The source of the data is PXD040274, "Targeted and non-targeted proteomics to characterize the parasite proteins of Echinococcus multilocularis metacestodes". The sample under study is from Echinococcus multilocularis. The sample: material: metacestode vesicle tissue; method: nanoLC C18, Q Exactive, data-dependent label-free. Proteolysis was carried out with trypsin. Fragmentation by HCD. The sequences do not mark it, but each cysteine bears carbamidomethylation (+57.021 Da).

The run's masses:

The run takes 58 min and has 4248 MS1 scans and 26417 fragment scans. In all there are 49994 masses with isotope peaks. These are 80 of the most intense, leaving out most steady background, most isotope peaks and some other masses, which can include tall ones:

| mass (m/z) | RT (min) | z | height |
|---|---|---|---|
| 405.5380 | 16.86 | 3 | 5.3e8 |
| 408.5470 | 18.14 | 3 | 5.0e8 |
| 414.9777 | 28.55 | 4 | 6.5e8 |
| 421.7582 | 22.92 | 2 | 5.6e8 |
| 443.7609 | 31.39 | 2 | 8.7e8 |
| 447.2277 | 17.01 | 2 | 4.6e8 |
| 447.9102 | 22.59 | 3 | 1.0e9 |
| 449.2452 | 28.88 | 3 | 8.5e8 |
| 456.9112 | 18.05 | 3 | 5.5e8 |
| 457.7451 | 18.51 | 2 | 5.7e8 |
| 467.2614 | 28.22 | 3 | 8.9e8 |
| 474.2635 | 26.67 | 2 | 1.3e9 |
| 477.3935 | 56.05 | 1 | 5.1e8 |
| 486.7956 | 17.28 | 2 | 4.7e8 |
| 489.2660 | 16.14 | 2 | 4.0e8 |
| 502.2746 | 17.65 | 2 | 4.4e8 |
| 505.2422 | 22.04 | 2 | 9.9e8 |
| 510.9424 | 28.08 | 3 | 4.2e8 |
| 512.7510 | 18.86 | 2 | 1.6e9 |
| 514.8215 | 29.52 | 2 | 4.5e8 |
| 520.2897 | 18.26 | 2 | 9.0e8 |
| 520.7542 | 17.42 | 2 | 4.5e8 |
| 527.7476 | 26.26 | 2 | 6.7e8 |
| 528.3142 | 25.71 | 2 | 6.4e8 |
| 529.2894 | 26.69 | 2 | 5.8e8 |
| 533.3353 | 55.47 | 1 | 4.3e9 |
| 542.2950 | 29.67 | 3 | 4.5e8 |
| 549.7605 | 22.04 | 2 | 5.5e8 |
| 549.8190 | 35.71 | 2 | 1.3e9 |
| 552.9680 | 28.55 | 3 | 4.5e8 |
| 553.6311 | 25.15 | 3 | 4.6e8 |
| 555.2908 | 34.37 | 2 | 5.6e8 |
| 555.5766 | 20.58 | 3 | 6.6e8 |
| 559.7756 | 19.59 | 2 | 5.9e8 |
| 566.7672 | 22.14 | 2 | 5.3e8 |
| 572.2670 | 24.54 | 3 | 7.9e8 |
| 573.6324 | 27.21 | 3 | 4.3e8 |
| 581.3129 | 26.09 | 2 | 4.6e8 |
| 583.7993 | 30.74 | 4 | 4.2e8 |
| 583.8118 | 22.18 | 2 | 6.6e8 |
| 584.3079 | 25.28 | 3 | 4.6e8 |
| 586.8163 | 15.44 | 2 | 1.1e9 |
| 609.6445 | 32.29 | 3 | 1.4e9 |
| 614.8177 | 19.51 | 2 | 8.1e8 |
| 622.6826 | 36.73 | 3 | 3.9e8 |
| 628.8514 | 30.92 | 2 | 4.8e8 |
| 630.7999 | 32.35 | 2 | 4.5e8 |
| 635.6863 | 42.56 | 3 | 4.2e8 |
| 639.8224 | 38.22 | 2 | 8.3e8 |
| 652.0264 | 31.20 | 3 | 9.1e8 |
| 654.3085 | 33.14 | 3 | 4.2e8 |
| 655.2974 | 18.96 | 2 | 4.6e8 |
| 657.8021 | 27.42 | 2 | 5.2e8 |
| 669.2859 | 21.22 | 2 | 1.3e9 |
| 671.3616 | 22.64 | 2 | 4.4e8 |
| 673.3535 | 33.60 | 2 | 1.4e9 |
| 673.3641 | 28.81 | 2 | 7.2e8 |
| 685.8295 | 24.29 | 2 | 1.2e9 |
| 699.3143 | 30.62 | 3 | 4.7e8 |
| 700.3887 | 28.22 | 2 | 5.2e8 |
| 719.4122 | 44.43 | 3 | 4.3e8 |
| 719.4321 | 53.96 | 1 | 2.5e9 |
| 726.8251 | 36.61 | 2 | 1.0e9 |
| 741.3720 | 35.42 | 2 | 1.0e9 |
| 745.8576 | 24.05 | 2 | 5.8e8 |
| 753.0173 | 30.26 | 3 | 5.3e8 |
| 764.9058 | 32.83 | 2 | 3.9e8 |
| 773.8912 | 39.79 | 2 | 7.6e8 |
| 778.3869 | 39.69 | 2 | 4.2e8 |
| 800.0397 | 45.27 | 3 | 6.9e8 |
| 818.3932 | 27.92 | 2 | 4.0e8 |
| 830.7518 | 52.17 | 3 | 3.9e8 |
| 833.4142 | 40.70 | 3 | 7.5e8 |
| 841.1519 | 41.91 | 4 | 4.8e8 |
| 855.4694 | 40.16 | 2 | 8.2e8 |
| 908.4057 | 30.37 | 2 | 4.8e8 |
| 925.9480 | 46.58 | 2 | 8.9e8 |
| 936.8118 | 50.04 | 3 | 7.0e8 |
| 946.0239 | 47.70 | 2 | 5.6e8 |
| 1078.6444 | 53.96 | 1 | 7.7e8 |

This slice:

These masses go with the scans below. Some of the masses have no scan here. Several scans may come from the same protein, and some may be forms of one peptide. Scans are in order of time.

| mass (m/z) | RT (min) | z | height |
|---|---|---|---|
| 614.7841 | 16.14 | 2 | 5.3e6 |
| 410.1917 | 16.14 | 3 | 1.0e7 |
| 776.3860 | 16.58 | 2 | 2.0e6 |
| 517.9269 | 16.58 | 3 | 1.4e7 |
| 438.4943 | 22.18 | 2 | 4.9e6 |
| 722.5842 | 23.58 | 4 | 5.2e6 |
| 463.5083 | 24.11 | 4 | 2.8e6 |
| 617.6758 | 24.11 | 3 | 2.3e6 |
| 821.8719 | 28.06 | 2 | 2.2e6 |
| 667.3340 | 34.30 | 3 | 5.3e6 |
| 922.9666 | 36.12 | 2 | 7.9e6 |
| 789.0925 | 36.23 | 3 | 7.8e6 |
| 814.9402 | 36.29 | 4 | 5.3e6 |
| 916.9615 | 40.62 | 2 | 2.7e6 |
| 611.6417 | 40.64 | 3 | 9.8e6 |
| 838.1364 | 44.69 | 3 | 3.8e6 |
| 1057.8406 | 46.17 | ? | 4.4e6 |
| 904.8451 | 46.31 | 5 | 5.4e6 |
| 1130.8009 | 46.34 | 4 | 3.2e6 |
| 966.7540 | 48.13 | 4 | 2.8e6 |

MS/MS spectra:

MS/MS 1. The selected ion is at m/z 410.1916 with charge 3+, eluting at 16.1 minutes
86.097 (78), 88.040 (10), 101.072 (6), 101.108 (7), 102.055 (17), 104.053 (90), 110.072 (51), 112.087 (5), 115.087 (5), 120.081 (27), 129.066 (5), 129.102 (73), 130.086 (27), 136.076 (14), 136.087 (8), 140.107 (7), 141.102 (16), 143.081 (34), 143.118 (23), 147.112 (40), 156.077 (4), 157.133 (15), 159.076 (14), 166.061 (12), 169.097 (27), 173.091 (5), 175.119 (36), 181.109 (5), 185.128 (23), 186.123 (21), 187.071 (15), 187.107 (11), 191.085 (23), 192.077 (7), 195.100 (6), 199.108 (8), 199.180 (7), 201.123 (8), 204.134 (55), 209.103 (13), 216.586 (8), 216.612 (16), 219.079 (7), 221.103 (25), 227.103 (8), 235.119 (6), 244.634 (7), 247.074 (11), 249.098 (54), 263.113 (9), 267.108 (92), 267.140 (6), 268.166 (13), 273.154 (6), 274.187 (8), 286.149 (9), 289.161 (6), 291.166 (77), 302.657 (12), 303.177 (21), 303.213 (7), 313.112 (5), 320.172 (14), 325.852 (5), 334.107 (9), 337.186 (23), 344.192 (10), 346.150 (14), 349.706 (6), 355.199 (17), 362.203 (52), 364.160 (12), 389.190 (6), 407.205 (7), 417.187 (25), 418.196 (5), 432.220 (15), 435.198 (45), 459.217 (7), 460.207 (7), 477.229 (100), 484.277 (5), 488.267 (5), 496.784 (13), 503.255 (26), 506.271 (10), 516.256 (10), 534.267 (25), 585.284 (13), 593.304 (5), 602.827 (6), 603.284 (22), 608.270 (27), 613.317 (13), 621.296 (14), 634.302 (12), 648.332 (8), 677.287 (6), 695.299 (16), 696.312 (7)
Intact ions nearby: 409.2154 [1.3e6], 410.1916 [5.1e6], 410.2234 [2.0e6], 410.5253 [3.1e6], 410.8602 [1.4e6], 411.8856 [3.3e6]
Likeliest peptide: EHPAVSMDASGK (firm, 99%)
Peaks accounted for: y1 = 147.112, y2 = 204.134, y3 = 291.166, y4 = 362.203, y5 = 477.229, y6 = 608.270, y7 = 695.299, b2 = 267.108, b3 = 364.160, b4 = 435.198, b5 = 534.267, b6 = 621.296, y1-H2O = 129.102, y1-NH3 = 130.086, y2-H2O = 186.123, y2-NH3 = 187.107, y3-H2O = 273.154, y4-H2O = 344.192, y4-NH3++ = 173.091, y5-H2O = 459.217, y5-NH3 = 460.207, y7-H2O = 677.287, b2-H2O = 249.098, b3-H2O = 346.150, b4-H2O = 417.187, b5-H2O = 516.256, b6-H2O = 603.284, a1 = 102.055, a4 = 407.205, a5 = 506.271, a6 = 593.304, int(PA-CO) = 141.102, int(AS) = 159.076, int(PA) = 169.097, int(DA) = 187.071, int(SM-CO) = 191.085, int(SM) = 219.079, int(HP) = 235.119, int(MD) = 247.074, int(PAV) = 268.166, int(SMD) = 334.107, int(PAVS) = 355.199, D immonium = 88.040, K immonium = 101.108, M immonium = 104.053, H immonium = 110.072

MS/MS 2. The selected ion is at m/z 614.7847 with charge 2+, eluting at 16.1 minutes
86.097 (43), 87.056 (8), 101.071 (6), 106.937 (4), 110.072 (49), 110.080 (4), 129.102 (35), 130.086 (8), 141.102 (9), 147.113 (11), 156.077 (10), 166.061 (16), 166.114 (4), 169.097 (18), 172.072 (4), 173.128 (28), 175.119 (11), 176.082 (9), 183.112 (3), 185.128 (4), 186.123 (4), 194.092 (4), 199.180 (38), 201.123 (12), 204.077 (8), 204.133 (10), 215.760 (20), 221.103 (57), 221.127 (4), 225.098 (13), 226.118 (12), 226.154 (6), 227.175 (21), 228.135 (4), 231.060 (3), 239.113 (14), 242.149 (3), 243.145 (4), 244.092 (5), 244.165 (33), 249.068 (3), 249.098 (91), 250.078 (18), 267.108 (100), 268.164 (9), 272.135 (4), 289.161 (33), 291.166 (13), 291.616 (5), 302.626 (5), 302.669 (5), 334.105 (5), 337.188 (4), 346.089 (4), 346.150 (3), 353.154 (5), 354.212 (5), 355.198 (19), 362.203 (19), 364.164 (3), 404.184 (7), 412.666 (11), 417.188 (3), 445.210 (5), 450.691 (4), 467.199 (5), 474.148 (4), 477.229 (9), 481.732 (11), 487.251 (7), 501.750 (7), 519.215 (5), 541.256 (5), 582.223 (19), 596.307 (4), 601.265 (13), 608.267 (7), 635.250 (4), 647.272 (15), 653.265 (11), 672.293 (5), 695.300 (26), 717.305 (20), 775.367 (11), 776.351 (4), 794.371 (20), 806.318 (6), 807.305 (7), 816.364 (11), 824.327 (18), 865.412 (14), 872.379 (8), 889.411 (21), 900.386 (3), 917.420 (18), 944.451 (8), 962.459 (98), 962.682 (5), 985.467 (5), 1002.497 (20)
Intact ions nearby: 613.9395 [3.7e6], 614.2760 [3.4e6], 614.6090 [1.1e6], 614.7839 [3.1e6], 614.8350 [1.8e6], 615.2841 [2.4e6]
Same neutral mass as scan 1, in a different charge state and at about the same time. Recurring here: that scan's b3, y1, y2, y3, y4, y5, y6 and y7.
Likeliest peptide: EHPAVSMDASGK (firm, 99%)
Peaks accounted for: y1 = 147.113, y2 = 204.133, y3 = 291.166, y4 = 362.203, y5 = 477.229, y6 = 608.267, y7 = 695.300, y8 = 794.371, y9 = 865.412, y10 = 962.459, y10++ = 481.732, b2 = 267.108, b3 = 364.164, y1-H2O = 129.102, y1-NH3 = 130.086, y2-H2O = 186.123, y8-H2O = 776.351, y10-H2O = 944.451, y11-H2O++ = 541.256, b2-H2O = 249.098, b3-H2O = 346.150, b4-H2O = 417.188, a2 = 239.113, int(PAV) = 268.164, int(SMD) = 334.105, int(PAVS) = 355.198, int(PAVSMD) = 601.265, H immonium = 110.072
Probable co-eluting peptide: HSQNDANGVTVDDDQPK, 3+, precursor 613.94. Ions: b2 = 225.098, y2 = 244.165, b3 = 353.154, b4 = 467.199, y4 = 487.251, b5 = 582.223, b6 = 653.265, y6 = 717.305, b8 = 824.327, y8 = 917.420

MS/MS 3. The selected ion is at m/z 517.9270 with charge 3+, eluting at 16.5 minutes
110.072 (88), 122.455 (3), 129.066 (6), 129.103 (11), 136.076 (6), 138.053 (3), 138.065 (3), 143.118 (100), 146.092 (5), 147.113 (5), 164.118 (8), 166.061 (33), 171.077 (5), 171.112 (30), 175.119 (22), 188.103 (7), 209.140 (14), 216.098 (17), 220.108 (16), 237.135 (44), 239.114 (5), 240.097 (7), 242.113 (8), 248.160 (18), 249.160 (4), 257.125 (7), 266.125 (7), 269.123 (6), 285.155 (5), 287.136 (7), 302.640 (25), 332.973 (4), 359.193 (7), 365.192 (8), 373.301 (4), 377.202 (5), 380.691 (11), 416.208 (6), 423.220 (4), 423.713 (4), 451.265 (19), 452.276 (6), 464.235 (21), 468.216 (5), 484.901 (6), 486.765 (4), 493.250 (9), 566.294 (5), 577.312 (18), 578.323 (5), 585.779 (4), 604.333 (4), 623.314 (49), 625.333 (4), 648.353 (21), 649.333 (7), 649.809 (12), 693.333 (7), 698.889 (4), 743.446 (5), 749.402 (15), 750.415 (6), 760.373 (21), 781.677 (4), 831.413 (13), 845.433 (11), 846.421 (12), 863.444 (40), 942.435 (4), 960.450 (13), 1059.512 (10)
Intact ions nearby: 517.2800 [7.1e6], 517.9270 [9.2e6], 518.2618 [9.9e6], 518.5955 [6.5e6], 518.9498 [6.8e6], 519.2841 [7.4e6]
Likeliest peptide: VHQQVEAHGDYIR (firm, 99%)
Peaks accounted for: y1 = 175.119, y3 = 451.265, y4 = 566.294, y5 = 623.314, y6 = 760.373, y6++ = 380.691, y7 = 831.413, y7++ = 416.208, y8 = 960.450, y9 = 1059.512, y12+++ = 484.901, b2 = 237.135, b3 = 365.192, b4 = 493.250, y8-H2O = 942.435, y10-NH3++ = 585.779, y11-NH3++ = 649.809, a2 = 209.140, int(AHG) = 266.125, H immonium = 110.072, Y immonium = 136.076

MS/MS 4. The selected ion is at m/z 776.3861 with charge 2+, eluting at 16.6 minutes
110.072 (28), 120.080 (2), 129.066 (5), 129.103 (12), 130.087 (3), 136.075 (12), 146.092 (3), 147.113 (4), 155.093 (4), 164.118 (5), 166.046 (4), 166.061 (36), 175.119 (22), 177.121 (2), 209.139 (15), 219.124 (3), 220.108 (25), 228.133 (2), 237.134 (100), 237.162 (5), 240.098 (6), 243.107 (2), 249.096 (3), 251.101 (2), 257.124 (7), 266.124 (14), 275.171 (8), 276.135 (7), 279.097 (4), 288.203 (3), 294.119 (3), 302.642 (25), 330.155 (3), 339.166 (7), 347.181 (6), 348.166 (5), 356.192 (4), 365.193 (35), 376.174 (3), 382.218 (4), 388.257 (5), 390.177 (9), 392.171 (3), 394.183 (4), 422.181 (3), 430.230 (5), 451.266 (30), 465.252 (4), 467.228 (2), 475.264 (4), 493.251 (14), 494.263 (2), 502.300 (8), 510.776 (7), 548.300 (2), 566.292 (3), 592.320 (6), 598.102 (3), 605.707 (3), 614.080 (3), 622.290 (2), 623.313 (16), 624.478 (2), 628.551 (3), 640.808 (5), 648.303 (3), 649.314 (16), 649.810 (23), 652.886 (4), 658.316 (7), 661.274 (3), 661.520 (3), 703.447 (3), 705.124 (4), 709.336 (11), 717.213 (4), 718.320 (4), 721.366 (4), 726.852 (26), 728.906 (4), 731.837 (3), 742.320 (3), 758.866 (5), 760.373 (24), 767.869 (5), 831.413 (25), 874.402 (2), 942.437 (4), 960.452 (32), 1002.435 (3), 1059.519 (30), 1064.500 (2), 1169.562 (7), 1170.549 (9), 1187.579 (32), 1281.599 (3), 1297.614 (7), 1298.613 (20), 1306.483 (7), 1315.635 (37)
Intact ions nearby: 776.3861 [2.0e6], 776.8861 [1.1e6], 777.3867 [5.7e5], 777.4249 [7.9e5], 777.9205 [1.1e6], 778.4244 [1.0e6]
Same neutral mass as scan 3, in a different charge state and at about the same time. Shared peaks include that scan's y1, y3, y4, y5, y6, y7, y8 and y9.
Likeliest peptide: VHQQVEAHGDYIR (firm, 99%)
Peaks accounted for: y1 = 175.119, y2 = 288.203, y3 = 451.266, y4 = 566.292, y5 = 623.313, y6 = 760.373, y7 = 831.413, y8 = 960.452, y9 = 1059.519, y10 = 1187.579, y11 = 1315.635, y11++ = 658.316, y12++ = 726.852, b2 = 237.134, b3 = 365.193, b4 = 493.251, b5 = 592.320, b6 = 721.366, y8-H2O = 942.437, y10-H2O = 1169.562, y10-NH3 = 1170.549, y11-NH3 = 1298.613, y11-H2O++ = 649.314, y11-NH3++ = 649.810, b2-H2O = 219.124, b3-H2O = 347.181, b3-NH3 = 348.166, a2 = 209.139, parent-NH3++ = 767.869, int(QV) = 228.133, int(DY-CO) = 251.101, int(QQ) = 257.124, int(HQ) = 266.124, int(DY) = 279.097, int(QQV) = 356.192, int(HQQ) = 394.183, H immonium = 110.072, Y immonium = 136.075

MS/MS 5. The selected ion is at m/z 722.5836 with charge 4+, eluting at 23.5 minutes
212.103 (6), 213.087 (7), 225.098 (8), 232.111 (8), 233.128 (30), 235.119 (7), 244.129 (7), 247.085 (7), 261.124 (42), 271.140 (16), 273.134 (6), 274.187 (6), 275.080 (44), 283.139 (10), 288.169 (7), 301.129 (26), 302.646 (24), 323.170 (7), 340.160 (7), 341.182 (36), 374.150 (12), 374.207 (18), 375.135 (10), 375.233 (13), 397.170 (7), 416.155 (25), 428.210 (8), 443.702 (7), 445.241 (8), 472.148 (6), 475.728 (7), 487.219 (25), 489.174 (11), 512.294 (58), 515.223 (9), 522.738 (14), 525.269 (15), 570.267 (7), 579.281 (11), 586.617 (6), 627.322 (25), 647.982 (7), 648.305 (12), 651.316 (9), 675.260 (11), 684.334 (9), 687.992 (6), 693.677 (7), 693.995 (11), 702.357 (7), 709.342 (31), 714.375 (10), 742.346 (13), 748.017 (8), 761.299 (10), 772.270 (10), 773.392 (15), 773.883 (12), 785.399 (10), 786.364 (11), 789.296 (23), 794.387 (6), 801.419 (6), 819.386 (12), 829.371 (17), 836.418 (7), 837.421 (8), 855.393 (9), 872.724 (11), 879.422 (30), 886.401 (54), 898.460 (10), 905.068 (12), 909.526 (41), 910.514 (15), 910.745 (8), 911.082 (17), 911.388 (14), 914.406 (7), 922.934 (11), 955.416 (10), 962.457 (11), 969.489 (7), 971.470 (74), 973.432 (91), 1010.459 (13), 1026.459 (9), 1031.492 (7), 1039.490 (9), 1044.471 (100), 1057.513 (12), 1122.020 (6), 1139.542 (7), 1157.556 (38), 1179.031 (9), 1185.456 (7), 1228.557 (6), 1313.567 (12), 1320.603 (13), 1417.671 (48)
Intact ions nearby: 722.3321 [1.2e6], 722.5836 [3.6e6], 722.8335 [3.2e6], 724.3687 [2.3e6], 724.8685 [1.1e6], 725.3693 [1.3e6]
Likeliest peptide: GVNCVDYHPSPDKPYLASGSDDHTVR at M+1 (firm, 99%)
Peaks accounted for: y2 = 274.187, y3 = 375.233, y4 = 512.294, y5 = 627.322, y6 = 742.346, y7 = 829.371, y8 = 886.401, y8++ = 443.702, y9 = 973.432, y9++ = 487.219, y10 = 1044.471, y10++ = 522.738, y11 = 1157.556, y11++ = 579.281, y12 = 1320.603, y13 = 1417.671, y13++ = 709.342, y14++ = 773.392, y16++ = 879.422, y16+++ = 586.617, y17++ = 922.934, y18++ = 971.470, y18+++ = 647.982, y19+++ = 693.677, y20+++ = 748.017, y21++ = 1179.031, y21+++ = 786.364, y22++ = 1228.557, y22+++ = 819.386, y23+++ = 872.724, y24+++ = 910.745, b3 = 271.140, y9-H2O = 955.416, y10-H2O = 1026.459, y11-H2O = 1139.542, y11-H2O++ = 570.267, y18-H2O++ = 962.457, y19-NH3++ = 1031.492, int(PD) = 213.087, int(PY-CO) = 233.128, int(HP) = 235.119, int(DK) = 244.129, int(NC-CO) = 247.085, int(PY) = 261.124, int(YH-CO) = 273.134, int(NC) = 275.080, int(YH) = 301.129, int(PDK) = 341.182, int(VNC) = 374.150, int(PYL) = 374.207, int(CVD) = 375.135, int(PSPD) = 397.170, int(DYH) = 416.155, int(SPDK) = 428.210, int(PYLA) = 445.241, int(NCVD) = 489.174, int(VDYH) = 515.223, int(PSPDK) = 525.269, y24+++ isotope = 911.082

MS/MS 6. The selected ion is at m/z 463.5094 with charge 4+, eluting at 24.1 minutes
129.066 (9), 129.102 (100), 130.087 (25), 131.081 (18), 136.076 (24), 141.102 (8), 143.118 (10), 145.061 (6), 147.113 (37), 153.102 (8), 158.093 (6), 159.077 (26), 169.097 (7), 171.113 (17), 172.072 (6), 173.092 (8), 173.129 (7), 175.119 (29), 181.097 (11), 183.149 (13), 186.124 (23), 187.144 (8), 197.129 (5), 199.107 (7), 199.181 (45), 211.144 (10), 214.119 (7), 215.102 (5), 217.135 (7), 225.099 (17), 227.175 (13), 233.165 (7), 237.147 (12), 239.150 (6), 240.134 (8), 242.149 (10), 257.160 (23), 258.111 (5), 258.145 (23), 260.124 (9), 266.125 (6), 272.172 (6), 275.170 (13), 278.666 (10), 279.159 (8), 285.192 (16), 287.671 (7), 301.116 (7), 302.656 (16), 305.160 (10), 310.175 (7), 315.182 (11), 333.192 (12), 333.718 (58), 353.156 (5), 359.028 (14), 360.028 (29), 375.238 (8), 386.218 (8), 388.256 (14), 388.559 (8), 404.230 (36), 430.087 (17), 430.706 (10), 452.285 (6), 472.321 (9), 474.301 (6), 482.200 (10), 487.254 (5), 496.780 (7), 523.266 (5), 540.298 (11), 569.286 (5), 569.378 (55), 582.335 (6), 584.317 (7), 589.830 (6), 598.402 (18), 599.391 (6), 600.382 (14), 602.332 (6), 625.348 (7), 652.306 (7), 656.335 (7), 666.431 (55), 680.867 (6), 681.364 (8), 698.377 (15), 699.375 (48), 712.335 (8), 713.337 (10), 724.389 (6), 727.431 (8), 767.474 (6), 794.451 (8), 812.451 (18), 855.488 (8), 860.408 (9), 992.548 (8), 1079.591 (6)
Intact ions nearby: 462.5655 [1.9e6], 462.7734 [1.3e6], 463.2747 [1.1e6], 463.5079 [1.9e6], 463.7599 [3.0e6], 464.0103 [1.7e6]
Likeliest peptide: AGKFPTAVSHQEPLLQK (firm, 99%)
Peaks accounted for: y1 = 147.113, y2 = 275.170, y3 = 388.256, y5 = 598.402, y6 = 727.431, y7 = 855.488, y8 = 992.548, y8++ = 496.780, y9 = 1079.591, y9++ = 540.298, y10++ = 589.830, y11++ = 625.348, y13++ = 724.389, b2 = 129.066, b3 = 257.160, b4 = 404.230, b6 = 602.332, y1-H2O = 129.102, y1-NH3 = 130.087, y2-NH3 = 258.145, b3-H2O = 239.150, b3-NH3 = 240.134, b4-H2O = 386.218, b6-H2O = 584.317, b7-NH3 = 656.335, int(GKF) = 333.192, int(SHQ) = 353.156, int(PLLQ) = 452.285, int(SHQE) = 482.200

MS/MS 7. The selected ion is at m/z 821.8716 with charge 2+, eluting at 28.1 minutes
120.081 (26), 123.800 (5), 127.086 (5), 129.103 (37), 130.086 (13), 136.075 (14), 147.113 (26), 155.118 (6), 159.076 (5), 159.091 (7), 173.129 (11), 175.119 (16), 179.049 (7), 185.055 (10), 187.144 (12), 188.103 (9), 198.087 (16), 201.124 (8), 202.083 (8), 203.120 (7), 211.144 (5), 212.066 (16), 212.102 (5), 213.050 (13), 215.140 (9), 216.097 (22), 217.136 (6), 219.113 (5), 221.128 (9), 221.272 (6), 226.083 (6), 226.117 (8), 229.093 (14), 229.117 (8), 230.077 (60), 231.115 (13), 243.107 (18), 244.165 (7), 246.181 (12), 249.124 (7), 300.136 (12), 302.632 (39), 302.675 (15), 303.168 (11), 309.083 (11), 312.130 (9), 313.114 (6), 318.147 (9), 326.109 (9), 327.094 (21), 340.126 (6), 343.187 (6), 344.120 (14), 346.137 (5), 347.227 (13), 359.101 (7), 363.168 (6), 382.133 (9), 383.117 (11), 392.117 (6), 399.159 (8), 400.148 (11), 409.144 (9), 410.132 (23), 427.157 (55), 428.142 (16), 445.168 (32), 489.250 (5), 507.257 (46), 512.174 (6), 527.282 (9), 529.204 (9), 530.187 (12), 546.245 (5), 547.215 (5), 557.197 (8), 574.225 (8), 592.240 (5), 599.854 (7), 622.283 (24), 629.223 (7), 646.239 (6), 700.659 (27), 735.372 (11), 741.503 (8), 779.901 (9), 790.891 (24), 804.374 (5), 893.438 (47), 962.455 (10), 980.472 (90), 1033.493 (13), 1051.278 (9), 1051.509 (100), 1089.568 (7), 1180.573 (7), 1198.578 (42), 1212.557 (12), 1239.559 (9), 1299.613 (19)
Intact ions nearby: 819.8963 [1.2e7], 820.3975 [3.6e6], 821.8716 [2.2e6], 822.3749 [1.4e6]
Likeliest peptide: DNNTFASASLDCTVK (firm, 99%)
Peaks accounted for: y1 = 147.113, y2 = 246.181, y3 = 347.227, y4 = 507.257, y5 = 622.283, y6 = 735.372, y8 = 893.438, y9 = 980.472, y10 = 1051.509, y11 = 1198.578, b2 = 230.077, b3 = 344.120, b4 = 445.168, b5 = 592.240, y1-H2O = 129.103, y1-NH3 = 130.086, y4-H2O = 489.250, y9-H2O = 962.455, y10-H2O = 1033.493, y11-H2O = 1180.573, b2-H2O = 212.066, b2-NH3 = 213.050, b3-H2O = 326.109, b3-NH3 = 327.094, b4-H2O = 427.157, b4-NH3 = 428.142, b5-H2O = 574.225, a2 = 202.083, int(AS) = 159.076, int(SL-CO) = 173.129, int(NT-CO) = 188.103, int(NT-H2O) = 198.087, int(SL) = 201.124, int(NT) = 216.097, int(FA) = 219.113, int(TF-CO) = 221.128, int(NN) = 229.093, int(LD) = 229.117, int(TF-H2O) = 231.115, int(TF) = 249.124, int(NTF) = 363.168, F immonium = 120.081

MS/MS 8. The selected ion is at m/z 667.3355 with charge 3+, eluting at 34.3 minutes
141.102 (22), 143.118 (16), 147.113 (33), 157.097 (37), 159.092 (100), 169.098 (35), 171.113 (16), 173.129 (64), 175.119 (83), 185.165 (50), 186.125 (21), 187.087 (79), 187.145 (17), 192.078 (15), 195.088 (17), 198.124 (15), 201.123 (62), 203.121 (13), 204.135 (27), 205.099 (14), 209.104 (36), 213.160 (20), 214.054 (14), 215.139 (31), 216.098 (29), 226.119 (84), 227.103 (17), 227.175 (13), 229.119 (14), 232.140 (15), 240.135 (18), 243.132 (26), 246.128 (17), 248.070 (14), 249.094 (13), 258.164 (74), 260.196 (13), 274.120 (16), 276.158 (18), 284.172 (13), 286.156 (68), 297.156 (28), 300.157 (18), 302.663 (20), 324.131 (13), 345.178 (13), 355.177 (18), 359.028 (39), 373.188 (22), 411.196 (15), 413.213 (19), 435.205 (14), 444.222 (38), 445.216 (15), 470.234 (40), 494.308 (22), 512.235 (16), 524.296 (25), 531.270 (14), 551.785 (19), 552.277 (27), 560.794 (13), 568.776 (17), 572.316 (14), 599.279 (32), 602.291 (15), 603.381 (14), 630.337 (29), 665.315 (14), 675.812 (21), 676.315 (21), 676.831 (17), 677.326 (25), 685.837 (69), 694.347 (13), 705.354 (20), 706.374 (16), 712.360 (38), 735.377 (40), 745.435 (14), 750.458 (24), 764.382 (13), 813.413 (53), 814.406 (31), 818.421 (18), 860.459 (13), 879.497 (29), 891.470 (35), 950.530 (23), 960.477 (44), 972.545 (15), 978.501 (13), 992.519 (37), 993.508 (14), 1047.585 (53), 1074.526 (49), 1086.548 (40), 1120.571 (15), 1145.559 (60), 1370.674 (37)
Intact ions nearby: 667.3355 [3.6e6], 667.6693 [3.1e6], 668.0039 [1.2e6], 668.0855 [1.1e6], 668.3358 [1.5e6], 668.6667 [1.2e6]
Likeliest peptide: VWSLGSPQANFTLEGHEK (firm, 99%)
Peaks accounted for: y1 = 147.113, y2 = 276.158, y3 = 413.213, y4 = 470.234, y5 = 599.279, y6 = 712.360, y7 = 813.413, y8 = 960.477, y9 = 1074.526, y10 = 1145.559, y12 = 1370.674, y12++ = 685.837, y15++ = 814.406, b2 = 286.156, b3 = 373.188, b6 = 630.337, y6-H2O = 694.347, y12-H2O++ = 676.831, y12-NH3++ = 677.326, b3-H2O = 355.177, a2 = 258.164, int(PQA) = 297.156, int(LEG) = 300.157, int(EGH) = 324.131, int(SLGS) = 345.178, int(PQAN) = 411.196, int(WSLG) = 444.222, W immonium = 159.092

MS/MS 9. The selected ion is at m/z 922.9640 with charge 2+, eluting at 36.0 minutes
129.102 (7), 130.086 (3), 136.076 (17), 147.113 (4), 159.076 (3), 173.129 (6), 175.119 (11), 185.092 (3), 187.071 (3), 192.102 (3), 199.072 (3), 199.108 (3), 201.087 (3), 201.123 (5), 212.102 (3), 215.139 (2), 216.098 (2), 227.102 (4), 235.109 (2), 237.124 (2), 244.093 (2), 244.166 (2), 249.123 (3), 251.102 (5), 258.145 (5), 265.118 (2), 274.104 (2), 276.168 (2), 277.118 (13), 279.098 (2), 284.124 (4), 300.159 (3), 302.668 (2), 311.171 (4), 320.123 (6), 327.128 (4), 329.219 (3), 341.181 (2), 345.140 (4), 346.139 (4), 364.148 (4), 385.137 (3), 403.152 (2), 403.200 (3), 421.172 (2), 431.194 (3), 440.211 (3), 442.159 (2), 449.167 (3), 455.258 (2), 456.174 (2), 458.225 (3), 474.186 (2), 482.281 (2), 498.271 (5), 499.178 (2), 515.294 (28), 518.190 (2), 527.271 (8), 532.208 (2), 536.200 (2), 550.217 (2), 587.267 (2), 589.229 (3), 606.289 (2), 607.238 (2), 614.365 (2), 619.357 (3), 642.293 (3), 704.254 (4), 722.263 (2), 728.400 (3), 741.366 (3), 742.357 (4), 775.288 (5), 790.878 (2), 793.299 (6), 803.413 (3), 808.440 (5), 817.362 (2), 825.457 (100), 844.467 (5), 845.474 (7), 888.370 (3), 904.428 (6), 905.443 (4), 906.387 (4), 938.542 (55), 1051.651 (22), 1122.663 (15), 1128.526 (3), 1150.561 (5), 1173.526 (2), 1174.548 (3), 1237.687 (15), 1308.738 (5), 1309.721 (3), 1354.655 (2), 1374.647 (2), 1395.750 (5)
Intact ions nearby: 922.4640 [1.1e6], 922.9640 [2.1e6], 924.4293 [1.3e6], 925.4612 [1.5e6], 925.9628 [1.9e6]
Likeliest peptide: GDFESADAILPNVPTAAR at M+1 (firm, 99%)
Peaks accounted for: y1 = 175.119, y5 = 515.294, y6 = 614.365, y7 = 728.400, y8 = 825.457, y9 = 938.542, y11 = 1122.663, y12 = 1237.687, y12++ = 619.357, y13 = 1308.738, y14 = 1395.750, b3 = 320.123, b4 = 449.167, b5 = 536.200, b6 = 607.238, b7 = 722.263, b8 = 793.299, b9 = 906.387, y5-NH3 = 498.271, y8-NH3 = 808.440, b5-H2O = 518.190, b6-H2O = 589.229, b7-H2O = 704.254, b8-H2O = 775.288, b9-H2O = 888.370, a4 = 421.172, int(SA) = 159.076, int(AD) = 187.071, int(PT) = 199.108, int(PN) = 212.102, int(FE-CO) = 249.123, int(SAD) = 274.104, int(FE) = 277.118, int(PNV) = 311.171, int(PTAA) = 341.181, int(SADA) = 345.140, int(FES-H2O) = 346.139, int(FES) = 364.148

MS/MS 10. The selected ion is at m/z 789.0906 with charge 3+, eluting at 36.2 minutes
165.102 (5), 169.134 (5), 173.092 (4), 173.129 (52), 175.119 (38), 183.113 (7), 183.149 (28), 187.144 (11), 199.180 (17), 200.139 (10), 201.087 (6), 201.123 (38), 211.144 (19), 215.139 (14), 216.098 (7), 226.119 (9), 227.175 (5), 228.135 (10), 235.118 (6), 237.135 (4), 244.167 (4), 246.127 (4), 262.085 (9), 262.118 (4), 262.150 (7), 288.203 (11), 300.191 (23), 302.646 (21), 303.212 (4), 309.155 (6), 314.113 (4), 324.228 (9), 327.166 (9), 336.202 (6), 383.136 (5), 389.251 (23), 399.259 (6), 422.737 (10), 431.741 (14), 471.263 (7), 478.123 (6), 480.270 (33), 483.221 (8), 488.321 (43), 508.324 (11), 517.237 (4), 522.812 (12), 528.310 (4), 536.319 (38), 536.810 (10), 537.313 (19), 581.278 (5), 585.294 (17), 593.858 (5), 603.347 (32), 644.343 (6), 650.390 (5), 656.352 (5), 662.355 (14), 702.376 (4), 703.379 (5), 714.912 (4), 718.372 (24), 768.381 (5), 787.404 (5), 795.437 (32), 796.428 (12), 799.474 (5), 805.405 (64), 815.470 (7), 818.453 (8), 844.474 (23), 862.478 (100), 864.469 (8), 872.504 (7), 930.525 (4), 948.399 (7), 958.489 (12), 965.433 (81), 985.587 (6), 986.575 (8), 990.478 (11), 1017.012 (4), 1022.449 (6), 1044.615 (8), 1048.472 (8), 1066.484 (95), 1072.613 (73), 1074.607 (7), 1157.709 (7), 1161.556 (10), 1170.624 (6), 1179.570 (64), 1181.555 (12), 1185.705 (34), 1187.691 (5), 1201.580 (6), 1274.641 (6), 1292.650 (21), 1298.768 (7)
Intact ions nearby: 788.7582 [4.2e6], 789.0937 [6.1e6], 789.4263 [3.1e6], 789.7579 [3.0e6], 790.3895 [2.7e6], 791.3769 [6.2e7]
Likeliest peptide: SIVVHPTQPLILTCSDDVTIR at M+1 (firm, 99%)
Peaks accounted for: y1 = 175.119, y2 = 288.203, y3 = 389.251, y4 = 488.321, y5 = 603.347, y6 = 718.372, y7 = 805.405, y8 = 965.433, y8++ = 483.221, y9 = 1066.484, y10 = 1179.570, y11 = 1292.650, b2 = 201.123, b3 = 300.191, b4 = 399.259, b5 = 536.319, b8 = 862.478, b8++ = 431.741, b9++ = 480.270, b10 = 1072.613, b10++ = 536.810, b11 = 1185.705, y9-H2O = 1048.472, y10-H2O = 1161.556, y10-H2O++ = 581.278, y11-H2O = 1274.641, b2-H2O = 183.113, b8-H2O = 844.474, b8-H2O++ = 422.737, b9-H2O++ = 471.263, a2 = 173.129, a5 = 508.324, a10 = 1044.615, a11 = 1157.709, int(PL-CO) = 183.149, int(LT-CO) = 187.144, int(LI-CO) = 199.180, int(PL) = 211.144, int(LT) = 215.139, int(QP) = 226.119, int(LI) = 227.175, int(HP) = 235.118, int(VH) = 237.135, int(TC) = 262.085, int(PTQ-H2O) = 309.155, int(PLI) = 324.228, int(PTQ) = 327.166, int(VVH) = 336.202, int(CSDD) = 478.123, int(PTQPLI) = 650.390, b10++ isotope = 537.313

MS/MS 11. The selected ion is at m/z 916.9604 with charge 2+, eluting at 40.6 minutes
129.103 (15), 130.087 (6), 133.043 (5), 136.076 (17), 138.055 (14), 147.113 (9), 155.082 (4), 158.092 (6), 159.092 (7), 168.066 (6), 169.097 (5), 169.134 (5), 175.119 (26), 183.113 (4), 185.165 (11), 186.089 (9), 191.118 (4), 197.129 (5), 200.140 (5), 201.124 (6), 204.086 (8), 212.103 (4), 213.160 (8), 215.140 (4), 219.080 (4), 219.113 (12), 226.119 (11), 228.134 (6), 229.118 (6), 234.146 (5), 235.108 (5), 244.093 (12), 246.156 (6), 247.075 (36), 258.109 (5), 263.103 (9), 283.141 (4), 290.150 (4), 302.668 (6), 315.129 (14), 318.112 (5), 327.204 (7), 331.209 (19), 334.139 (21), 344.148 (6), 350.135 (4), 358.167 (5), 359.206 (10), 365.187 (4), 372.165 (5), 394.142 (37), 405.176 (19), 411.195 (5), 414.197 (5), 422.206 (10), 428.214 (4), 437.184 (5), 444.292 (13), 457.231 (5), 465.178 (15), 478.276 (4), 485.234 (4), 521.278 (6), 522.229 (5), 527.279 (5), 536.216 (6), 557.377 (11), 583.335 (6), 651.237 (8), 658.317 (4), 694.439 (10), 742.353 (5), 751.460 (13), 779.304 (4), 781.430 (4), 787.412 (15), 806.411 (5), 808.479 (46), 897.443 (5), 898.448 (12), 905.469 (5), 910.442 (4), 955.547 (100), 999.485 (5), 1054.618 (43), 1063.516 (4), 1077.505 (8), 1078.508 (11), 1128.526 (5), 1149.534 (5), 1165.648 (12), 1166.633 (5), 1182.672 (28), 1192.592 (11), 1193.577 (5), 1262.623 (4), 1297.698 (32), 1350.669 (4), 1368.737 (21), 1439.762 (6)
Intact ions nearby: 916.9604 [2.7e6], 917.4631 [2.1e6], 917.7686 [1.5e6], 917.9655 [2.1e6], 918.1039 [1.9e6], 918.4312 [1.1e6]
Likeliest peptide: MDFAADQVFGGHLLGVR (firm, 99%)
Peaks accounted for: y1 = 175.119, y3 = 331.209, y4 = 444.292, y5 = 557.377, y6 = 694.439, y7 = 751.460, y8 = 808.479, y9 = 955.547, y9++ = 478.276, y10 = 1054.618, y11 = 1182.672, y12 = 1297.698, y13 = 1368.737, y14 = 1439.762, b2 = 247.075, b3 = 394.142, b4 = 465.178, b5 = 536.216, b6 = 651.237, b7 = 779.304, y1-NH3 = 158.092, y11-NH3 = 1165.648, a2 = 219.080, a4 = 437.184, int(FA-CO) = 191.118, int(QV-CO) = 200.140, int(FA) = 219.113, int(QV) = 228.134, int(DQ) = 244.093, int(AAD) = 258.109, int(DF) = 263.103, int(FAA) = 290.150, int(ADQ) = 315.129, int(DFA) = 334.139, int(DFAA) = 405.176, int(ADQV) = 414.197
Probable co-eluting peptide: AYHEQLSVAEITNACFEPANQMVK, 3+, precursor 917.43. Ions: y1 = 147.113, b2 = 235.108, b3 = 372.165, b6 = 742.353, y7 = 787.412, b9 = 999.485, b10 = 1128.526

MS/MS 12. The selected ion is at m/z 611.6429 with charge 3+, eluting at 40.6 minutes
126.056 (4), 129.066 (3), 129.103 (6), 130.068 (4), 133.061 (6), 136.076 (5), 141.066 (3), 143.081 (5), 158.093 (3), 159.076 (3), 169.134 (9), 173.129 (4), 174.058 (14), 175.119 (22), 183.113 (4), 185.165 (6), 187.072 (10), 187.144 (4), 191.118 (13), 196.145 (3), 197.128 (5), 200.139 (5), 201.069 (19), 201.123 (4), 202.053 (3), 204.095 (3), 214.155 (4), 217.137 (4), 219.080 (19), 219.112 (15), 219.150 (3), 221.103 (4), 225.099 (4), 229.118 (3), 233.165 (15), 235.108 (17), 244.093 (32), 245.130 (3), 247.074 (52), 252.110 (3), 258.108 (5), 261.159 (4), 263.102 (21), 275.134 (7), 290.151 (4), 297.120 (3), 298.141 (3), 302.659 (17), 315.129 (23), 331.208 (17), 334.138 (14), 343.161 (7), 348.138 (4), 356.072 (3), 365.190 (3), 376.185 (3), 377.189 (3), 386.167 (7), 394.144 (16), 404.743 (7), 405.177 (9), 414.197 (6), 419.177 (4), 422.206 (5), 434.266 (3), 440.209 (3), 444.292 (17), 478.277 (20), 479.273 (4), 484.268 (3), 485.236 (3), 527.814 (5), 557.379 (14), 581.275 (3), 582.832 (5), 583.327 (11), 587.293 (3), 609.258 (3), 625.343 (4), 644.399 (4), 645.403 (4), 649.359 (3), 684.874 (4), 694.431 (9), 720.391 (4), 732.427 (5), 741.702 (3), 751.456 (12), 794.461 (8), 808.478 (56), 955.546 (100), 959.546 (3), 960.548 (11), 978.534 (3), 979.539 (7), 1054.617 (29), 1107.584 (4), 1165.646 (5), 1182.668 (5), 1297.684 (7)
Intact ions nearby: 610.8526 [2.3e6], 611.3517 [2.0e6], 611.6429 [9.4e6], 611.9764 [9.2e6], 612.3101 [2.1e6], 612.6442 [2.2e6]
Same neutral mass as scan 11, at another charge and at about the same time. The peaks in common include scan 11's y6, y7, y8, y9, y9++, y10, y11 and y12.
Likeliest peptide: MDFAADQVFGGHLLGVR (firm, 99%)
Peaks accounted for: y1 = 175.119, y3 = 331.208, y4 = 444.292, y5 = 557.379, y6 = 694.431, y7 = 751.456, y8 = 808.478, y8++ = 404.743, y9 = 955.546, y9++ = 478.277, y10 = 1054.617, y10++ = 527.814, y11 = 1182.668, y12 = 1297.684, y12++ = 649.359, y13++ = 684.874, y14++ = 720.391, b2 = 247.074, b3 = 394.144, y1-NH3 = 158.093, y11-NH3 = 1165.646, y11-NH3++ = 583.327, a2 = 219.080, int(AA) = 143.081, int(AD-CO) = 159.076, int(AD) = 187.072, int(FA-CO) = 191.118, int(FA) = 219.112, int(DF-CO) = 235.108, int(DQ) = 244.093, int(GGH) = 252.110, int(AAD) = 258.108, int(DF) = 263.102, int(FAA) = 290.151, int(ADQ) = 315.129, int(DFA) = 334.138, int(DQV) = 343.161, int(GGHL) = 365.190, int(AADQ) = 386.167, int(DFAA) = 405.177, int(ADQV) = 414.197

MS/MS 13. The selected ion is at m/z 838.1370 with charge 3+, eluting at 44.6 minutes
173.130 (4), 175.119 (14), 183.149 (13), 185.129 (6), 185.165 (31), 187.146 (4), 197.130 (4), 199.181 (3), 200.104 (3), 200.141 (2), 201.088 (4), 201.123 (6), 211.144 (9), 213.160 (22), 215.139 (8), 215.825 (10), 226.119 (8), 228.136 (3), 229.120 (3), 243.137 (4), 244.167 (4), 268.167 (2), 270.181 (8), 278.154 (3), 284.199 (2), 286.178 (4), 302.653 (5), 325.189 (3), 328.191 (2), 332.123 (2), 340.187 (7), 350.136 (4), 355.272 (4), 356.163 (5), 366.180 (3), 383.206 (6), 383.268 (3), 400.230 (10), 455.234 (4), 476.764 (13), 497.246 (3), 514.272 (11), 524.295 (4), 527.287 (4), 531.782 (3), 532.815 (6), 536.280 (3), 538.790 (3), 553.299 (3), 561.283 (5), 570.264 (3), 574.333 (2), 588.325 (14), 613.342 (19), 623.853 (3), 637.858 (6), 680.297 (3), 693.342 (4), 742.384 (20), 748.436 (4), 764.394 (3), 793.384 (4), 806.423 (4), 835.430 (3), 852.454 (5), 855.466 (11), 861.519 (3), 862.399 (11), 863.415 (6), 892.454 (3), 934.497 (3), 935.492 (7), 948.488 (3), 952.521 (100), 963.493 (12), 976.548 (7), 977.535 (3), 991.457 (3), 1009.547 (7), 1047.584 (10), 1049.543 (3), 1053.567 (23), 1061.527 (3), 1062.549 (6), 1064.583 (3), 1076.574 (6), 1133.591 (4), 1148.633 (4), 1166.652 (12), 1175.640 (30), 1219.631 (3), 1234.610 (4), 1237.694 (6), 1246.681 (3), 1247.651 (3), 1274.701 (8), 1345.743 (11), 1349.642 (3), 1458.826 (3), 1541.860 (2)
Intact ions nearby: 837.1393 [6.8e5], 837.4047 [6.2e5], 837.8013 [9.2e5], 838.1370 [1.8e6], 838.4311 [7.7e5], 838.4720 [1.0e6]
Likeliest peptide: VIGILDHLDAQVALTPLEVNPQR at M+1 (firm, 99%)
Peaks accounted for: y1 = 175.119, y3 = 400.230, y4 = 514.272, y5 = 613.342, y6 = 742.384, y7 = 855.466, y8 = 952.521, y8++ = 476.764, y9 = 1053.567, y9++ = 527.287, y10 = 1166.652, y11 = 1237.694, b2 = 213.160, b3 = 270.181, b4 = 383.268, b7 = 748.436, b8 = 861.519, b9 = 976.548, b10 = 1047.584, b10++ = 524.295, b11 = 1175.640, b11++ = 588.325, b12 = 1274.701, b12++ = 637.858, b13 = 1345.743, b14 = 1458.826, y3-NH3 = 383.206, y4-NH3 = 497.246, y8-NH3 = 935.492, y10-H2O = 1148.633, b15-H2O = 1541.860, a2 = 185.165, a4 = 355.272, int(PL-CO) = 183.149, int(AL) = 185.129, int(LT-CO) = 187.146, int(LT-H2O) = 197.130, int(AQ) = 200.104, int(QV-CO) = 200.141, int(LD-CO) = 201.123, int(PL) = 211.144, int(LT) = 215.139, int(PQ) = 226.119, int(QV) = 228.136, int(LD) = 229.120, int(ALT-H2O) = 268.167, int(IGI) = 284.199, int(ALT) = 286.178, int(PLE) = 340.187, int(LDH) = 366.180, int(PLEVN) = 553.299

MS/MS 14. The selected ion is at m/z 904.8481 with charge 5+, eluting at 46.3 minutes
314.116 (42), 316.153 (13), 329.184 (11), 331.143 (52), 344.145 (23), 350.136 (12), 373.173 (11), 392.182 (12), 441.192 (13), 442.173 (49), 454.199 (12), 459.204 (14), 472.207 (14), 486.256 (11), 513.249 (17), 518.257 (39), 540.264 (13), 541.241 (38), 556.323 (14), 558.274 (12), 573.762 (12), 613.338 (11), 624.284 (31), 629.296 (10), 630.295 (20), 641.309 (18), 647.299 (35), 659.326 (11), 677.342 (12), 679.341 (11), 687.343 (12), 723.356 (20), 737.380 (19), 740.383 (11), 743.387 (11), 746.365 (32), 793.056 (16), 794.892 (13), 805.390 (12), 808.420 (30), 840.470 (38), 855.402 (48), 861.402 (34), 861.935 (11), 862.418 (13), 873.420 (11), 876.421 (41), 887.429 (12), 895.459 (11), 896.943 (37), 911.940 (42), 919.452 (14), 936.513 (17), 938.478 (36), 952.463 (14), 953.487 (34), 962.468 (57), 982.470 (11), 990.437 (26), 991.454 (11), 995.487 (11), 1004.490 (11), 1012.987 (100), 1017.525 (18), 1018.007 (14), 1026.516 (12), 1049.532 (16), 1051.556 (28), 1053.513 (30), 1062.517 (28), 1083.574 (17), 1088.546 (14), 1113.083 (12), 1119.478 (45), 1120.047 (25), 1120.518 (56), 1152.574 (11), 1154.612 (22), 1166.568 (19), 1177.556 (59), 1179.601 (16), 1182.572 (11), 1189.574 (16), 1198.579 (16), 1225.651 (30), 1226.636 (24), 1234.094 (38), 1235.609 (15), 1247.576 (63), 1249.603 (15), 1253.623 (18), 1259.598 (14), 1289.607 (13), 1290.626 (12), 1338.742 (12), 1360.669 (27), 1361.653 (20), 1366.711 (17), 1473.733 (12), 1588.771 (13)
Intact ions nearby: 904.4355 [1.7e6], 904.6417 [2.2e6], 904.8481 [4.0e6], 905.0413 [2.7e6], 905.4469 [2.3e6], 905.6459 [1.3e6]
Likeliest peptide: QAMQVTVDPEHKFDLAIQLDDVTTAYDLIKEEDVEGNEAK at M+2 (firm, 98%)
Peaks accounted for: y5 = 518.257, y6 = 647.299, y7 = 746.365, y8 = 861.402, y9 = 990.437, y10 = 1119.478, y11 = 1247.576, y11++ = 624.284, y12 = 1360.669, y13 = 1473.733, y13++ = 737.380, y14 = 1588.771, y14++ = 794.892, y15++ = 876.421, y16++ = 911.940, y18++ = 1012.987, y19++ = 1062.517, y20++ = 1120.047, y21++ = 1177.556, y22++ = 1234.094, b3 = 331.143, b4 = 459.204, b5 = 558.274, b6 = 659.326, b8 = 873.420, b17++ = 962.468, b18++ = 1026.516, b28+++ = 1053.513, y3-H2O = 329.184, y6-H2O = 629.296, y18-NH3++ = 1004.490, b3-NH3 = 314.116, b4-H2O = 441.192, b4-NH3 = 442.173, b5-H2O = 540.264, b5-NH3 = 541.241, b6-H2O = 641.309, b7-H2O = 740.383, b8-H2O = 855.402, b9-H2O = 952.463, b16-H2O++ = 896.943, b17-H2O++ = 953.487, b18-H2O++ = 1017.525, b18-NH3++ = 1018.007, b21-NH3++ = 1189.574, b23-NH3++ = 1289.607, int(TVD) = 316.153, int(LDD) = 344.145, int(AYD) = 350.136, int(YDL) = 392.182, int(QLDD) = 472.207, y6-H2O isotope = 630.295

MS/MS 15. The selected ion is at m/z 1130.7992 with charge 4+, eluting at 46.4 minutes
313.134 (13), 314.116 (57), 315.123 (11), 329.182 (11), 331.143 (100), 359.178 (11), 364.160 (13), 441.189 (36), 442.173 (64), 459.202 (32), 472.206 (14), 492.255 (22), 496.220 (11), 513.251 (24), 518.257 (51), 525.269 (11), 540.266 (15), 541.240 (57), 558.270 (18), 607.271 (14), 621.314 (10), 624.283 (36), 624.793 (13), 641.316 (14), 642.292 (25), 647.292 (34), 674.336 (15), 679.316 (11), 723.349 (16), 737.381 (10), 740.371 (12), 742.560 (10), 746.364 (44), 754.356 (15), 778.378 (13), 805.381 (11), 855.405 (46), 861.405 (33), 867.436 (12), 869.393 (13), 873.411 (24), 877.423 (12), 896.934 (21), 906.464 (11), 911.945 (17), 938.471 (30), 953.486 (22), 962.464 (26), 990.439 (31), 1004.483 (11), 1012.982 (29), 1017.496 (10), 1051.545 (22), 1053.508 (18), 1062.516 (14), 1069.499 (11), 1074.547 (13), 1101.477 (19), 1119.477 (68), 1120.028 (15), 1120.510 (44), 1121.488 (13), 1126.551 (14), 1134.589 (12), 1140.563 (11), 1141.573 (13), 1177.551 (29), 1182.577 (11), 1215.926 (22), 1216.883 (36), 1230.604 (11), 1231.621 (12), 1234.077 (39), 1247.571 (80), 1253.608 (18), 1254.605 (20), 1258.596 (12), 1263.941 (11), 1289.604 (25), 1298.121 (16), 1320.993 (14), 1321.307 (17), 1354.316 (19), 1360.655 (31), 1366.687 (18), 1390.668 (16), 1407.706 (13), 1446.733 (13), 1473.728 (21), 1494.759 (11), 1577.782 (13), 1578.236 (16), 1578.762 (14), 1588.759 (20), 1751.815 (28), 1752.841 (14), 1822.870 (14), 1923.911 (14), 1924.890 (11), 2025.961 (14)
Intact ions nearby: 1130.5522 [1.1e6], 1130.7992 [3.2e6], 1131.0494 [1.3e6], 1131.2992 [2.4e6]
Likeliest peptide: QAMQVTVDPEHKFDLAIQLDDVTTAYDLIKEEDVEGNEAK at M+2 (good, 85%) / QAMQVTVDPEHKFDLAIQ[Deamidated]LDDVTTAYDLIKEEDVEGNEAK at M+1 (speculative, 10%)
The 1 Da shift has two readings: isotope or deamidation.
Peaks accounted for (first sequence): y5 = 518.257, y6 = 647.292, y7 = 746.364, y8 = 861.405, y9 = 990.439, y10 = 1119.477, y11 = 1247.571, y11++ = 624.283, y12 = 1360.655, y13 = 1473.728, y13++ = 737.381, y14 = 1588.759, y15 = 1751.815, y16 = 1822.870, y16++ = 911.945, y17 = 1923.911, y17++ = 962.464, y18++ = 1012.982, y19++ = 1062.516, y20++ = 1120.028, y21++ = 1177.551, y22++ = 1234.077, y26++ = 1446.733, y28++ = 1577.782, y32+++ = 1215.926, y35+++ = 1320.993, b3 = 331.143, b4 = 459.202, b5 = 558.270, b8 = 873.411, b20++ = 1140.563, b23++ = 1298.121, b28+++ = 1053.508, y3-H2O = 329.182, y10-H2O = 1101.477, y18-NH3++ = 1004.483, b3-H2O = 313.134, b3-NH3 = 314.116, b4-H2O = 441.189, b4-NH3 = 442.173, b5-H2O = 540.266, b5-NH3 = 541.240, b6-H2O = 641.316, b6-NH3 = 642.292, b7-H2O = 740.371, b8-H2O = 855.405, b14-NH3++ = 805.381, b16-H2O++ = 896.934, b17-H2O++ = 953.486, b18-H2O++ = 1017.496, b19-NH3++ = 1074.547, b23-NH3++ = 1289.604, int(PEH) = 364.160, int(PEHK) = 492.255

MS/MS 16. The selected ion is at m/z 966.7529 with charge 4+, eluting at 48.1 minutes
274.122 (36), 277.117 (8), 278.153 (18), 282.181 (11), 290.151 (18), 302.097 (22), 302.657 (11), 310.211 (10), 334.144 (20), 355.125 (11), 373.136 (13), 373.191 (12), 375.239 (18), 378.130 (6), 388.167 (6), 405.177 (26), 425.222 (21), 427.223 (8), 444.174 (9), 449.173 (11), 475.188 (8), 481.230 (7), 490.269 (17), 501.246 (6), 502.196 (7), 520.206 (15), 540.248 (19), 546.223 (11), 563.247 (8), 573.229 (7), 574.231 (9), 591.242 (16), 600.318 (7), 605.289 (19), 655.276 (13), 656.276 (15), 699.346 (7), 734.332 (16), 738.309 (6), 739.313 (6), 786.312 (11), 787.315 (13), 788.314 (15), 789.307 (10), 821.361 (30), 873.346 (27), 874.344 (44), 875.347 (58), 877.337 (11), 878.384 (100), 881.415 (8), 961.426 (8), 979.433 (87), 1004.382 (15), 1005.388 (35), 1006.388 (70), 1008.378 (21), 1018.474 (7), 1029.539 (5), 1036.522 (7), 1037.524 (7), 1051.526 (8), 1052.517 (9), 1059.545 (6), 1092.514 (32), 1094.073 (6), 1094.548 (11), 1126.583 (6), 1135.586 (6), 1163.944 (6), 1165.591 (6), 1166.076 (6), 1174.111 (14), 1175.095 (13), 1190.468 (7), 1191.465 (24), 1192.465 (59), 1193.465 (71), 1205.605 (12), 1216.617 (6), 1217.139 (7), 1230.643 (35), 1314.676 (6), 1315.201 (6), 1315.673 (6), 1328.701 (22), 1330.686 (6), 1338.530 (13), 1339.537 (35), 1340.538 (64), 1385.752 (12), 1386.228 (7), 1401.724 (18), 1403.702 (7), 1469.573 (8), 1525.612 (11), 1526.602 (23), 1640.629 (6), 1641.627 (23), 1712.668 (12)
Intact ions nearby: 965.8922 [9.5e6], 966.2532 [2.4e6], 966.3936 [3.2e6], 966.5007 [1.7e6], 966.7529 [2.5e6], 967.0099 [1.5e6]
Likeliest peptide: LCVQVLEGHVQNVTALAFHTELPVILTGSEDDTVR at M+3 (firm, 98%)
Peaks accounted for: y3 = 375.239, y4 = 490.269, y5 = 605.289, y6 = 734.332, y7 = 821.361, y8 = 878.384, y9 = 979.433, y10 = 1092.514, y11 = 1205.605, y13 = 1401.724, b2 = 274.122, b3 = 373.191, b4 = 501.246, b5 = 600.318, b9 = 1036.522, b10 = 1135.586, b21++ = 1174.111, b22++ = 1230.643, b24++ = 1328.701, y9-H2O = 961.426, b21-NH3++ = 1165.591, int(LPV) = 310.211, int(CVQ) = 388.167, b9 isotope = 1037.524

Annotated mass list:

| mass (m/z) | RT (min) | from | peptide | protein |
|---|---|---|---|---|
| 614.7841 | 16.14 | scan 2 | EHPAVSMDASGK | Beta'-coat protein (A0A087W284) |
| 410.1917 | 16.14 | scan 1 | EHPAVSMDASGK | Beta'-coat protein (A0A087W284) |
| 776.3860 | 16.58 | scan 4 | VHQQVEAHGDYIR | Beta'-coat protein (A0A087W284) |
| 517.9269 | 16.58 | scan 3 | VHQQVEAHGDYIR | Beta'-coat protein (A0A087W284) |
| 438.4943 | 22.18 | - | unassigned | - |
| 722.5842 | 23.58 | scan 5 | GVNCVDYHPSPDKPYLASGSDDHTVR at M+1 | Beta'-coat protein (A0A087W284) |
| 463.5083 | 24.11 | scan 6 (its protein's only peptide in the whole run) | AGKFPTAVSHQEPLLQK | Ribosomal protein (A0A068Y6N5) (rests on one peptide) |
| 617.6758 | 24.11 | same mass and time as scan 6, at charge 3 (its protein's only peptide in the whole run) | AGKFPTAVSHQEPLLQK | Ribosomal protein (A0A068Y6N5) (rests on one peptide) |
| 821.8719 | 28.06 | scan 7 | DNNTFASASLDCTVK | Beta'-coat protein (A0A087W284) |
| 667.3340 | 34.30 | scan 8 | VWSLGSPQANFTLEGHEK | Beta'-coat protein (A0A087W284) |
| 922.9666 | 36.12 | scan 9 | GDFESADAILPNVPTAAR at M+1 | Beta'-coat protein (A0A087W284) |
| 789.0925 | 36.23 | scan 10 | SIVVHPTQPLILTCSDDVTIR at M+1 | Beta'-coat protein (A0A087W284) |
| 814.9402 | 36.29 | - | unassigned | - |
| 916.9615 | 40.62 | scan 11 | MDFAADQVFGGHLLGVR | Beta'-coat protein (A0A087W284) |
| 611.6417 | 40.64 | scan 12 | MDFAADQVFGGHLLGVR | Beta'-coat protein (A0A087W284) |
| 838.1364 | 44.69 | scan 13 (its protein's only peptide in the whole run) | VIGILDHLDAQVALTPLEVNPQR at M+1 | Serine/threonine-protein phosphatase 2A activator (A0A087W1U2) (rests on one peptide) |
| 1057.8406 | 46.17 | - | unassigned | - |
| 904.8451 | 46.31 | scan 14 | QAMQVTVDPEHKFDLAIQLDDVTTAYDLIKEEDVEGNEAK at M+2 | Beta'-coat protein (A0A087W284) |
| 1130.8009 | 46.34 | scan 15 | QAMQVTVDPEHKFDLAIQLDDVTTAYDLIKEEDVEGNEAK at M+2 | Beta'-coat protein (A0A087W284) |
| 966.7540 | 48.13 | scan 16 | LCVQVLEGHVQNVTALAFHTELPVILTGSEDDTVR at M+3 | Beta'-coat protein (A0A087W284) |

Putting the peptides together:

- Scans 1, 2, 3, 4, 5, 7, 8, 9, 10, 11, 12, 14, 15 and 16: 10 peptides of Beta'-coat protein (EmuJ_000262400, A0A087W284). These scans cover residues 92-125, 155-213, 221-255, 306-317, 453-469, 629-646 and 661-700 of its 1079 residues.